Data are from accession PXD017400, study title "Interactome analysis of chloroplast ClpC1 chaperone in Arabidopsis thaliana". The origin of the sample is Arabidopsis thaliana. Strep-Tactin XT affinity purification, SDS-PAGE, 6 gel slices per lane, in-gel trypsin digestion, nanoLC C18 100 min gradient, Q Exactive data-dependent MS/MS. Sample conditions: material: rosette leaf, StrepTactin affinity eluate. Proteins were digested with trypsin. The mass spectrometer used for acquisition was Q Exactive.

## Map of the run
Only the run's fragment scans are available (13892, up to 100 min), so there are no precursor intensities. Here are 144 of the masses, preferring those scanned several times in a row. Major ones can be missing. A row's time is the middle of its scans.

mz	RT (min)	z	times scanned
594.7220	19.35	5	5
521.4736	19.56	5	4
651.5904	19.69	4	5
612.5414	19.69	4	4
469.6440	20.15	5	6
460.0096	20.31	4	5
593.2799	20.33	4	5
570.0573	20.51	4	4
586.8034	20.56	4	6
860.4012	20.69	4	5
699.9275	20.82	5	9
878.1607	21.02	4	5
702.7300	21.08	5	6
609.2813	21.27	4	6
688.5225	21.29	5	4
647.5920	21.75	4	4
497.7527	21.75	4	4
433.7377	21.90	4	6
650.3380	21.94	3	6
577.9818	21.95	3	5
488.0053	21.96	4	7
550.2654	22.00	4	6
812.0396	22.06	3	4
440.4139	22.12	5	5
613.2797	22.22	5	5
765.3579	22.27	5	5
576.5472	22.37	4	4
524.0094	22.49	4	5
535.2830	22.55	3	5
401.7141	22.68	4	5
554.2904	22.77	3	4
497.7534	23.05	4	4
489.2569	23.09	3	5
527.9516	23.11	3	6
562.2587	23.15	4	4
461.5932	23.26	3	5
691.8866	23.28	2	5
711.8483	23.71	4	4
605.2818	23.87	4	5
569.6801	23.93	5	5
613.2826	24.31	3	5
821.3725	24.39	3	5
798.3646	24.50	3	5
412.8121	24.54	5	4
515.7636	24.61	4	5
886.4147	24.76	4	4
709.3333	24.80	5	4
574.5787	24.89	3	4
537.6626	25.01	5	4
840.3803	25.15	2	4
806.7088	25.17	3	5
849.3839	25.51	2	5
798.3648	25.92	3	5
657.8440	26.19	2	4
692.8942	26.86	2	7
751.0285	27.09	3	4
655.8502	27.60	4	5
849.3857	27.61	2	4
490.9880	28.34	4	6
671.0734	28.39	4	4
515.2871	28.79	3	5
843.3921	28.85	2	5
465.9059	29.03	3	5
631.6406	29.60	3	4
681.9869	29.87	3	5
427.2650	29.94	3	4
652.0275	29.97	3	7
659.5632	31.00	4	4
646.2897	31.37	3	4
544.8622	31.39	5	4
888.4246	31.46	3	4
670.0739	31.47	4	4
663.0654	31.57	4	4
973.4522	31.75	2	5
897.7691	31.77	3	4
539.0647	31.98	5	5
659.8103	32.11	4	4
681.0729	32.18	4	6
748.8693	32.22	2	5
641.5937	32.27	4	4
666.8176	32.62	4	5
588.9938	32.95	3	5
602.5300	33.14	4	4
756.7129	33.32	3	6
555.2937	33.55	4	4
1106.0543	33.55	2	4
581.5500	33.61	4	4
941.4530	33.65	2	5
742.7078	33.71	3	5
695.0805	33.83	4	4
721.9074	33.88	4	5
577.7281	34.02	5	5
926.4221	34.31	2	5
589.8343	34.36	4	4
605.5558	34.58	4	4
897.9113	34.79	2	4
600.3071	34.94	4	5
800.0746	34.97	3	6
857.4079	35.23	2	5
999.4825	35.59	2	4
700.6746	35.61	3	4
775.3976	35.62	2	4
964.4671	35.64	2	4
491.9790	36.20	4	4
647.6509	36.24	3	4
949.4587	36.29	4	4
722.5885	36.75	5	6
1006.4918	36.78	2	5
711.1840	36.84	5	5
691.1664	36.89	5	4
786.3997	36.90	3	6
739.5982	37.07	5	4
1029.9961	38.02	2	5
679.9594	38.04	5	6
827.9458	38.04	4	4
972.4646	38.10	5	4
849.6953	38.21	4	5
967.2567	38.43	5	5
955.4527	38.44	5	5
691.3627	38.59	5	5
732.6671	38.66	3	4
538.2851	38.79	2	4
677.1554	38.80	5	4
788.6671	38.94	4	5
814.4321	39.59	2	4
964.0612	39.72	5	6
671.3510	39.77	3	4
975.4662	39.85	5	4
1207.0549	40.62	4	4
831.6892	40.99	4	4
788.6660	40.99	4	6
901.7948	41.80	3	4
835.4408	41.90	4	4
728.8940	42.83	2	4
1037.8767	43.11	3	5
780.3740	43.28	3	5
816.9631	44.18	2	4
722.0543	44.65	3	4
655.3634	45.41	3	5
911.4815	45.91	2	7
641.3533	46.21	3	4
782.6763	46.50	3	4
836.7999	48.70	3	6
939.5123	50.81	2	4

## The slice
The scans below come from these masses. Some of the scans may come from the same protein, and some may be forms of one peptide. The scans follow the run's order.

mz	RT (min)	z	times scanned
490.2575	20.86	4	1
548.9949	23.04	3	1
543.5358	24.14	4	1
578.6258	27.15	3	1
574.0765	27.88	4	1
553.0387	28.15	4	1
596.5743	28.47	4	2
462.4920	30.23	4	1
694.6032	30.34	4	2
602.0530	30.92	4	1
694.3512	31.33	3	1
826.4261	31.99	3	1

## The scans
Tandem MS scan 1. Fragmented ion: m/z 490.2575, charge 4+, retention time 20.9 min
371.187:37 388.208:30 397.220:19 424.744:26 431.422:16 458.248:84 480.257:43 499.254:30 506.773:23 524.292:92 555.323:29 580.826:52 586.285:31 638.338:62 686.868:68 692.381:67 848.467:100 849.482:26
Peptide call: IEQQSPDIAQGVHGHLTK
Reliability: 0.99
Source protein: S-adenosylmethionine synthase 4 (METK4, Q9LUT2) (or a close relative)
Fragment annotation:
371.187 37 b3
388.208 30 ?
397.220 19 ?
424.744 26 y8++
431.422 16 ?
458.248 84 y13+++
480.257 43 y9-NH3++
499.254 30 b4
506.773 23 ?
524.292 92 y10++
555.323 29 y5
580.826 52 y11++
586.285 31 b5
638.338 62 y12++
686.868 68 y13++
692.381 67 y6
848.467 100 y8
849.482 26 ?

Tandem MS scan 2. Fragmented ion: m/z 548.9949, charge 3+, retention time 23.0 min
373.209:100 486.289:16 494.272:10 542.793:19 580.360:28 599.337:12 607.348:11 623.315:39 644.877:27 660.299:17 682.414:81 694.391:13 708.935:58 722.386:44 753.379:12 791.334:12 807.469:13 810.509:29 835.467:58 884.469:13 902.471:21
Peptide call: DLKEHVIKPVIPEK
Reliability: 0.99
Source protein: S-adenosylmethionine synthase 4 (METK4, Q9LUT2) (or a close relative)
Fragment annotation:
373.209 100 y3
486.289 16 y4
494.272 10 int(KEHV)
542.793 19 ?
580.360 28 y10++
599.337 12 ?
607.348 11 ?
623.315 39 b5
644.877 27 y11++
660.299 17 ?
682.414 81 y6
694.391 13 a6
708.935 58 y12++
722.386 44 b6
753.379 12 ?
791.334 12 ?
807.469 13 a7
810.509 29 y7
835.467 58 b7
884.469 13 ?
902.471 21 ?

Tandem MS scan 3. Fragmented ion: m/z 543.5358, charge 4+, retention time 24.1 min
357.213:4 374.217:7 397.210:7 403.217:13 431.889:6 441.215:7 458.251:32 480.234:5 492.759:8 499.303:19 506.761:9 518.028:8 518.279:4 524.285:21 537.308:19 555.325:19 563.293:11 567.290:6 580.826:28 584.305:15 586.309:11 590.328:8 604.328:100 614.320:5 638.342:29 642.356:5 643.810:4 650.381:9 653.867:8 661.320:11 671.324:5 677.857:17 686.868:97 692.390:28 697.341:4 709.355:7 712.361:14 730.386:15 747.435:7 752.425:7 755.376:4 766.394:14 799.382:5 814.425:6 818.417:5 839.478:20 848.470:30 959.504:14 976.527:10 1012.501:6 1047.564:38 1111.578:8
Compared with scan 1, the neutral mass is about 213.11 Da heavier. Recurring here: scan 1's y5, y6, y8, y10++, y11++, y12++, y13++ and y13+++. Moved by the same mass: that scan's b3 to 584.305 (b5 here), b4 to 712.361 (b6 here), b5 to 799.382 (b7 here).
Peptide call: VNIEQQSPDIAQGVHGHLTK
Reliability: 0.99
Source protein: S-adenosylmethionine synthase 4 (METK4, Q9LUT2) (or a close relative)
Fragment annotation:
357.213 4 ?
374.217 7 ?
397.210 7 int(PDIA)
403.217 13 ?
431.889 6 ?
441.215 7 ?
458.251 32 y13+++
480.234 5 ?
492.759 8 ?
499.303 19 ?
506.761 9 ?
518.028 8 ?
518.279 4 ?
524.285 21 y10++
537.308 19 y5-H2O
555.325 19 y5
563.293 11 ?
567.290 6 ?
580.826 28 y11++
584.305 15 b5
586.309 11 ?
590.328 8 ?
604.328 100 ?
614.320 5 ?
638.342 29 y12++
642.356 5 ?
643.810 4 ?
650.381 9 ?
653.867 8 ?
661.320 11 ?
671.324 5 ?
677.857 17 y13-H2O++
686.868 97 y13++
692.390 28 y6
697.341 4 ?
709.355 7 ?
712.361 14 b6
730.386 15 y14++
747.435 7 ?
752.425 7 ?
755.376 4 ?
766.394 14 ?
799.382 5 b7
814.425 6 ?
818.417 5 ?
839.478 20 ?
848.470 30 y8
959.504 14 y9-NH3
976.527 10 y9
1012.501 6 ?
1047.564 38 y10
1111.578 8 ?

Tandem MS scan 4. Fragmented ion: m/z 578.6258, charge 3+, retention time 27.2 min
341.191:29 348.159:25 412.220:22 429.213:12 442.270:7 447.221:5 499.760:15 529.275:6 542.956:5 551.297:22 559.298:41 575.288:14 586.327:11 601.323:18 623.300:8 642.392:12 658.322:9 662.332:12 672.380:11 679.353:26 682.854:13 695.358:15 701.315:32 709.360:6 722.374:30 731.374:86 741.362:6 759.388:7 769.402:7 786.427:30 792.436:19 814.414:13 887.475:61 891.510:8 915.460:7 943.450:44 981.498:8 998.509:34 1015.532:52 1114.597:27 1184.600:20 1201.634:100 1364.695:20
Peptide call: SGQPYSVQTNIFAHGK
Reliability: 0.99
Source protein: Probable xyloglucan endotransglucosylase/hydrolase protein 6 (XTH6, Q8LF99)
Fragment annotation:
341.191 29 y3
348.159 25 ?
412.220 22 ?
429.213 12 ?
442.270 7 ?
447.221 5 int(PYSV)
499.760 15 y9-NH3++
529.275 6 ?
542.956 5 ?
551.297 22 ?
559.298 41 y5
575.288 14 ?
586.327 11 ?
601.323 18 y11++
623.300 8 ?
642.392 12 ?
658.322 9 ?
662.332 12 ?
672.380 11 y6
679.353 26 ?
682.854 13 y12++
695.358 15 ?
701.315 32 b7-H2O
709.360 6 ?
722.374 30 y13-H2O++
731.374 86 y13++
741.362 6 ?
759.388 7 ?
769.402 7 y7-NH3
786.427 30 y7
792.436 19 ?
814.414 13 ?
887.475 61 y8
891.510 8 ?
915.460 7 ?
943.450 44 ?
981.498 8 ?
998.509 34 y9-NH3
1015.532 52 y9
1114.597 27 y10
1184.600 20 y11-NH3
1201.634 100 y11
1364.695 20 y12

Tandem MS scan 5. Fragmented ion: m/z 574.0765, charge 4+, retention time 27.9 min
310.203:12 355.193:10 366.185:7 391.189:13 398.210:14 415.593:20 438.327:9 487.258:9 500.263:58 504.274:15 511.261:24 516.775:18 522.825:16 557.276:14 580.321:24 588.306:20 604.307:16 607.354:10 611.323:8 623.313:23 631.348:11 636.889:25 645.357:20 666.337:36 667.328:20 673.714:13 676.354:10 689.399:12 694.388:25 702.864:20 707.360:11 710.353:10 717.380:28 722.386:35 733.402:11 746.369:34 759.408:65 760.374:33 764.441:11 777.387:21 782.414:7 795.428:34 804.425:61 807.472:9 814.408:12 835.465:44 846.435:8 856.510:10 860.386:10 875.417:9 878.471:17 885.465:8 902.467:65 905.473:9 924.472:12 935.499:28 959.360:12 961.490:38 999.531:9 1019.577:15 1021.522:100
Against scan 2, this peptide measures about 648.31 Da heavier. Shared peaks include that scan's b5, b6 and b7. Shifted by that mass: that scan's y3 to 1021.522 (y8 here).
Peptide call: DLKEHVIKPVIPEKYLDEK
Reliability: 0.99
Source protein: S-adenosylmethionine synthase 4 (METK4, Q9LUT2) (or a close relative)
Fragment annotation:
310.203 12 ?
355.193 10 ?
366.185 7 ?
391.189 13 y3
398.210 14 y6++
415.593 20 ?
438.327 9 ?
487.258 9 ?
500.263 58 ?
504.274 15 y4
511.261 24 y8++
516.775 18 ?
522.825 16 ?
557.276 14 ?
580.321 24 ?
588.306 20 ?
604.307 16 ?
607.354 10 ?
611.323 8 ?
623.313 23 b5
631.348 11 int(PEKYL)
636.889 25 b11++
645.357 20 ?
666.337 36 ?
667.328 20 y5
673.714 13 ?
676.354 10 ?
689.399 12 ?
694.388 25 a6
702.864 20 ?
707.360 11 ?
710.353 10 ?
717.380 28 ?
722.386 35 b6
733.402 11 ?
746.369 34 int(PEKYLD)
759.408 65 ?
760.374 33 ?
764.441 11 ?
777.387 21 ?
782.414 7 ?
795.428 34 y6
804.425 61 ?
807.472 9 a7
814.408 12 ?
835.465 44 b7
846.435 8 ?
856.510 10 ?
860.386 10 ?
875.417 9 ?
878.471 17 ?
885.465 8 ?
902.467 65 ?
905.473 9 ?
924.472 12 y7
935.499 28 ?
959.360 12 ?
961.490 38 ?
999.531 9 ?
1019.577 15 ?
1021.522 100 y8

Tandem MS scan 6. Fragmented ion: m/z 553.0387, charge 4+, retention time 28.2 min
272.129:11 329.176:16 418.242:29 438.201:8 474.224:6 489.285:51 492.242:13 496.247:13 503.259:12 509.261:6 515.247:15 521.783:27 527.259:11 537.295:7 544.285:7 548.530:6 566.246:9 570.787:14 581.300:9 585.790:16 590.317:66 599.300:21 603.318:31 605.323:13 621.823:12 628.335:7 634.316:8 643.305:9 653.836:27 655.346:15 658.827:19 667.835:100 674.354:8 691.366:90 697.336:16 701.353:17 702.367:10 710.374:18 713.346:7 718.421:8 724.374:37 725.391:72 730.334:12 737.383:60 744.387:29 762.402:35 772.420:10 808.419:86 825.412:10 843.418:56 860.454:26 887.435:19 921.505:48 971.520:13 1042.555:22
Peptide call: KEAADQSLKAYEIATTAAEAK
Reliability: 0.99
Source protein: phosphoenolpyruvate carboxylase (AT9943_LOCUS9249, A0A7G2EJX0)
Fragment annotation:
272.129 11 ?
329.176 16 ?
418.242 29 ?
438.201 8 ?
474.224 6 ?
489.285 51 ?
492.242 13 ?
496.247 13 ?
503.259 12 ?
509.261 6 ?
515.247 15 b5
521.783 27 b10++
527.259 11 ?
537.295 7 ?
544.285 7 ?
548.530 6 parent-H2O++++
566.246 9 ?
570.787 14 ?
581.300 9 ?
585.790 16 ?
590.317 66 y6
599.300 21 ?
603.318 31 b11++
605.323 13 ?
621.823 12 ?
628.335 7 ?
634.316 8 ?
643.305 9 b6
653.836 27 ?
655.346 15 ?
658.827 19 b12-H2O++
667.835 100 b12++
674.354 8 ?
691.366 90 y7
697.336 16 ?
701.353 17 ?
702.367 10 ?
710.374 18 ?
713.346 7 ?
718.421 8 ?
724.374 37 b13++
725.391 72 ?
730.334 12 b7
737.383 60 ?
744.387 29 y8-H2O
762.402 35 y8
772.420 10 ?
808.419 86 ?
825.412 10 b8-H2O
843.418 56 b8
860.454 26 ?
887.435 19 ?
921.505 48 ?
971.520 13 b9
1042.555 22 b10

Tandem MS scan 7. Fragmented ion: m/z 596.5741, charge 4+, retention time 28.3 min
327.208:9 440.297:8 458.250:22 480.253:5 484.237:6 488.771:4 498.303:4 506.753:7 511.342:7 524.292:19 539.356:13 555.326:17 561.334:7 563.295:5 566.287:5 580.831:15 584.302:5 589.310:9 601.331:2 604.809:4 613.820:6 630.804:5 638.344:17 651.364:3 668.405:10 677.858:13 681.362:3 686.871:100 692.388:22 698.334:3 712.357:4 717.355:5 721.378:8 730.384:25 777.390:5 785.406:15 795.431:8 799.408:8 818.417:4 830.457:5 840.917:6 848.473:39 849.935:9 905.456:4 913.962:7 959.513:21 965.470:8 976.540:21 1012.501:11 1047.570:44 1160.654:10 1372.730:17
Relative to scan 3, the neutral mass is about 212.15 Da heavier. Recurring here: that scan's y9, y10, y10++, y11++, y12++, y13++, y13+++ and y14++.
Peptide call: VLVNIEQQSPDIAQGVHGHLTK
Reliability: 0.99
Source protein: S-adenosylmethionine synthase 4 (METK4, Q9LUT2) (or a close relative)
Fragment annotation:
327.208 9 ?
440.297 8 ?
458.250 22 y13+++
480.253 5 y9-NH3++
484.237 6 ?
488.771 4 y9++
498.303 4 y4
506.753 7 ?
511.342 7 ?
524.292 19 y10++
539.356 13 b5
555.326 17 y5
561.334 7 ?
563.295 5 ?
566.287 5 ?
580.831 15 y11++
584.302 5 ?
589.310 9 ?
601.331 2 ?
604.809 4 ?
613.820 6 ?
630.804 5 ?
638.344 17 y12++
651.364 3 ?
668.405 10 b6
677.858 13 ?
681.362 3 ?
686.871 100 y13++
692.388 22 y6
698.334 3 ?
712.357 4 ?
717.355 5 ?
721.378 8 y14-H2O++
730.384 25 y14++
777.390 5 ?
785.406 15 y15-H2O++
795.431 8 ?
799.408 8 ?
818.417 4 ?
830.457 5 y8-H2O
840.917 6 ?
848.473 39 y8
849.935 9 y16-NH3++
905.456 4 ?
913.962 7 y17-H2O++
959.513 21 y9-NH3
965.470 8 ?
976.540 21 y9
1012.501 11 ?
1047.570 44 y10
1160.654 10 y11
1372.730 17 y13

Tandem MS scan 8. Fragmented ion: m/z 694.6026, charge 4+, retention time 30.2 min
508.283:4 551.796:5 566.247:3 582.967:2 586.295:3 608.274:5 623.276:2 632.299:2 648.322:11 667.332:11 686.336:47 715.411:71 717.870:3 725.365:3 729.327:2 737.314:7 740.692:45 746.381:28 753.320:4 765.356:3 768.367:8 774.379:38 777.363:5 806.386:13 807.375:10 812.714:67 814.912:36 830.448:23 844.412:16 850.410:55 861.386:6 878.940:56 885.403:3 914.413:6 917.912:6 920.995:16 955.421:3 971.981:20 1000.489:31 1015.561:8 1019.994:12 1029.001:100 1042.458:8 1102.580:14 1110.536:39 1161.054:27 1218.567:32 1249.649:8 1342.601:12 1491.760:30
Peptide call: IIIDTYGGWGAHGGGAFSGKDPTKVDR
Reliability: 0.99
Source protein: S-adenosylmethionine synthase 4 (METK4, Q9LUT2) (or a close relative)
Fragment annotation:
508.283 4 y9++
551.796 5 y10++
566.247 3 ?
582.967 2 ?
586.295 3 y18+++
608.274 5 ?
623.276 2 ?
632.299 2 ?
648.322 11 y19+++
667.332 11 y20+++
686.336 47 y21+++
715.411 71 y6
717.870 3 y14++
725.365 3 ?
729.327 2 ?
737.314 7 ?
740.692 45 y22+++
746.381 28 y15++
753.320 4 ?
765.356 3 ?
768.367 8 ?
774.379 38 y23+++
777.363 5 ?
806.386 13 ?
807.375 10 ?
812.714 67 y24+++
814.912 36 y16++
830.448 23 ?
844.412 16 ?
850.410 55 y25+++
861.386 6 ?
878.940 56 y18++
885.403 3 ?
914.413 6 ?
917.912 6 ?
920.995 16 ?
955.421 3 ?
971.981 20 y19++
1000.489 31 y20++
1015.561 8 y9
1019.994 12 y21-H2O++
1029.001 100 y21++
1042.458 8 ?
1102.580 14 y10
1110.536 39 y22++
1161.054 27 y23++
1218.567 32 y24++
1249.649 8 y11
1342.601 12 ?
1491.760 30 y15

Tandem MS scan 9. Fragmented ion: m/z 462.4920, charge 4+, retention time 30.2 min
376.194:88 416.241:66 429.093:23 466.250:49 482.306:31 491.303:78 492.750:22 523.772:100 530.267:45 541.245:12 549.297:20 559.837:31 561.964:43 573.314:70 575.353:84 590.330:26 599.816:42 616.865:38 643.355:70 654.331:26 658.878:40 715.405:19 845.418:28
Peptide call: YLDEKTIFH[+57.0215]LNPSGR
Reliability: 0.40
Source protein: S-adenosylmethionine synthase 4 (METK4, Q9LUT2) (or a close relative), if the peptide is right
Fragment annotation:
376.194 88 ?
416.241 66 ?
429.093 23 ?
466.250 49 ?
482.306 31 ?
491.303 78 ?
492.750 22 y8++
523.772 100 ?
530.267 45 y5
541.245 12 ?
549.297 20 y9++
559.837 31 ?
561.964 43 y14+++
573.314 70 ?
575.353 84 ?
590.330 26 ?
599.816 42 y10++
616.865 38 ?
643.355 70 y6
654.331 26 ?
658.878 40 ?
715.405 19 ?
845.418 28 ?

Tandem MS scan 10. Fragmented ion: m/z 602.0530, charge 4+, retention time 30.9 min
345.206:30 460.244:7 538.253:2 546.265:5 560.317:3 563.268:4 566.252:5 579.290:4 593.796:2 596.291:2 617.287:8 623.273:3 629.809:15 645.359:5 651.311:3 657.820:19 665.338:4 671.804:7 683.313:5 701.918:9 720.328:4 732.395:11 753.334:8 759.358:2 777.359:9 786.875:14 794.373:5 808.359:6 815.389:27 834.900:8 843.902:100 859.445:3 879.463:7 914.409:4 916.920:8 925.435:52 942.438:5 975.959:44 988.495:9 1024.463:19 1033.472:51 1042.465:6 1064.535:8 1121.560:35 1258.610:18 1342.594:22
Against scan 8, this peptide measures about 370.20 Da lighter. Moved by the same mass, divided by the ion's charge: that scan's y9 to 645.359 (y6 here), y10 to 732.395 (y7 here), y11 to 879.463 (y8 here), y15 to 1121.560 (y12 here), y16++ to 629.809 (y13++ here).
Peptide call: IIIDTYGGWGAHGGGAFSGKDPTK
Reliability: 0.99
Source protein: S-adenosylmethionine synthase 4 (METK4, Q9LUT2) (or a close relative)
Fragment annotation:
345.206 30 ?
460.244 7 y4
538.253 2 ?
546.265 5 ?
560.317 3 ?
563.268 4 ?
566.252 5 ?
579.290 4 ?
593.796 2 ?
596.291 2 ?
617.287 8 y19+++
623.273 3 ?
629.809 15 y13++
645.359 5 y6
651.311 3 ?
657.820 19 ?
665.338 4 y14++
671.804 7 ?
683.313 5 ?
701.918 9 ?
720.328 4 ?
732.395 11 y7
753.334 8 ?
759.358 2 ?
777.359 9 ?
786.875 14 y16++
794.373 5 ?
808.359 6 ?
815.389 27 y17++
834.900 8 y18-H2O++
843.902 100 y18++
859.445 3 ?
879.463 7 y8
914.409 4 ?
916.920 8 y19-NH3++
925.435 52 y19++
942.438 5 ?
975.959 44 y20++
988.495 9 ?
1024.463 19 y21-H2O++
1033.472 51 y21++
1042.465 6 ?
1064.535 8 y11
1121.560 35 y12
1258.610 18 y13
1342.594 22 ?

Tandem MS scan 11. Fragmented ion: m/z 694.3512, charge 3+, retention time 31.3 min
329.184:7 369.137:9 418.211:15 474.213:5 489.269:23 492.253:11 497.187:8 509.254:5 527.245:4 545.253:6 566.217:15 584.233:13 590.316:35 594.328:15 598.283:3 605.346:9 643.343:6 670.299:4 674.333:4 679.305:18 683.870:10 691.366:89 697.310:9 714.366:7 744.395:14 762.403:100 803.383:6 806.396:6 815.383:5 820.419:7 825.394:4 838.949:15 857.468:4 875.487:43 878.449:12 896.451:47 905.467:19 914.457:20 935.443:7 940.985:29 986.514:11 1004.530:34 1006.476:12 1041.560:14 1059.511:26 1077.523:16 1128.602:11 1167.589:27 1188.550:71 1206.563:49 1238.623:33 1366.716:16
Compared with scan 6, the neutral mass is about 128.09 Da lighter. Shared peaks include that scan's y6, y7 and y8. Moved by the same mass: scan 6's b10 to 914.457 (b9 here).
Peptide call: EAADQSLKAYEIATTAAEAK
Reliability: 0.99
Source protein: phosphoenolpyruvate carboxylase (AT9943_LOCUS9249, A0A7G2EJX0)
Fragment annotation:
329.184 7 y3-H2O
369.137 9 b4-H2O
418.211 15 ?
474.213 5 ?
489.269 23 y5
492.253 11 ?
497.187 8 ?
509.254 5 ?
527.245 4 ?
545.253 6 ?
566.217 15 ?
584.233 13 b6-H2O
590.316 35 y6
594.328 15 ?
598.283 3 ?
605.346 9 ?
643.343 6 ?
670.299 4 ?
674.333 4 y7-NH3
679.305 18 ?
683.870 10 y13++
691.366 89 y7
697.310 9 b7-H2O
714.366 7 ?
744.395 14 y8-H2O
762.403 100 y8
803.383 6 ?
806.396 6 ?
815.383 5 ?
820.419 7 ?
825.394 4 ?
838.949 15 y16-H2O++
857.468 4 y9-H2O
875.487 43 y9
878.449 12 ?
896.451 47 b9-H2O
905.467 19 y17++
914.457 20 b9
935.443 7 ?
940.985 29 y18++
986.514 11 y10-H2O
1004.530 34 y10
1006.476 12 ?
1041.560 14 ?
1059.511 26 b10-H2O
1077.523 16 b10
1128.602 11 ?
1167.589 27 y11
1188.550 71 b11-H2O
1206.563 49 b11
1238.623 33 y12
1366.716 16 y13

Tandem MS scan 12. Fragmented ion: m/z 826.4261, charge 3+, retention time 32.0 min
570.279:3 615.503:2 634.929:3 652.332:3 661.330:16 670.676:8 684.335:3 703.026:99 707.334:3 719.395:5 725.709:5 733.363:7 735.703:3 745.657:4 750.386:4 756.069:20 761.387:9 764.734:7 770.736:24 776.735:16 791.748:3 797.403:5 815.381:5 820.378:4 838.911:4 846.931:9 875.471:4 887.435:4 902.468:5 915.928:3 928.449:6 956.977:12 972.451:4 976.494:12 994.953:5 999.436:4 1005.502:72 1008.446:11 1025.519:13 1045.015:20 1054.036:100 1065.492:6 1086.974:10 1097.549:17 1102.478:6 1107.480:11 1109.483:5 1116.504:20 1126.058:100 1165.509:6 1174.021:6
Peptide call: LIGSPPGYVGFEEGGMLT[+27.9949]EAIRR
Reliability: 0.30
Source protein: Chaperone protein ClpD, chloroplastic (CLPD, P42762), if the peptide is right
Fragment annotation:
570.279 3 ?
615.503 2 ?
634.929 3 ?
652.332 3 ?
661.330 16 ?
670.676 8 ?
684.335 3 ?
703.026 99 ?
707.334 3 ?
719.395 5 ?
725.709 5 ?
733.363 7 ?
735.703 3 ?
745.657 4 ?
750.386 4 ?
756.069 20 ?
761.387 9 ?
764.734 7 ?
770.736 24 ?
776.735 16 ?
791.748 3 ?
797.403 5 y14++
815.381 5 ?
820.378 4 ?
838.911 4 ?
846.931 9 y15++
875.471 4 ?
887.435 4 ?
902.468 5 ?
915.928 3 ?
928.449 6 ?
956.977 12 y17++
972.451 4 ?
976.494 12 ?
994.953 5 ?
999.436 4 ?
1005.502 72 y18++
1008.446 11 ?
1025.519 13 ?
1045.015 20 y19-H2O++
1054.036 100 y19++
1065.492 6 ?
1086.974 10 ?
1097.549 17 y20++
1102.478 6 ?
1107.480 11 ?
1109.483 5 ?
1116.504 20 ?
1126.058 100 y21++
1165.509 6 ?
1174.021 6 ?

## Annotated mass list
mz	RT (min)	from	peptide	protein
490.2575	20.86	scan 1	IEQQSPDIAQGVHGHLTK	METK4 (or a close relative)
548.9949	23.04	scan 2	DLKEHVIKPVIPEK	METK4 (or a close relative)
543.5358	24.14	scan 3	VNIEQQSPDIAQGVHGHLTK	METK4 (or a close relative)
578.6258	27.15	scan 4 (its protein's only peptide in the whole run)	SGQPYSVQTNIFAHGK	XTH6 (rests on one peptide)
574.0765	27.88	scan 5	DLKEHVIKPVIPEKYLDEK	METK4 (or a close relative)
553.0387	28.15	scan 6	KEAADQSLKAYEIATTAAEAK	phosphoenolpyruvate carboxylase (A0A7G2EJX0)
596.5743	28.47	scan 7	VLVNIEQQSPDIAQGVHGHLTK	METK4 (or a close relative)
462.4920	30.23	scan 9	YLDEKTIFH[+57.0215]LNPSGR (only a guess)	METK4 (or a close relative), if the peptide is right
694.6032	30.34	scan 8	IIIDTYGGWGAHGGGAFSGKDPTKVDR	METK4 (or a close relative)
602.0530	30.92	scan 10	IIIDTYGGWGAHGGGAFSGKDPTK	METK4 (or a close relative)
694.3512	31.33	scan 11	EAADQSLKAYEIATTAAEAK	phosphoenolpyruvate carboxylase (A0A7G2EJX0)
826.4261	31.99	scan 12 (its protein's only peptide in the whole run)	LIGSPPGYVGFEEGGMLT[+27.9949]EAIRR (only a guess)	CLPD, if the peptide is right (rests on one peptide)

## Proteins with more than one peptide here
- Scans 1, 2, 3, 5, 7, 8 and 10: 7 peptides of S-adenosylmethionine synthase 4 (METK4, Q9LUT2). These scans cover residues 92-113, 209-227 and 254-280 of its 393 residues. Each could also come from a close relative. Scan 9 may belong here too.
- Scans 6 and 11: 2 peptides of phosphoenolpyruvate carboxylase (AT9943_LOCUS9249, A0A7G2EJX0). These scans cover residues 1103-1123 of its 1221 residues.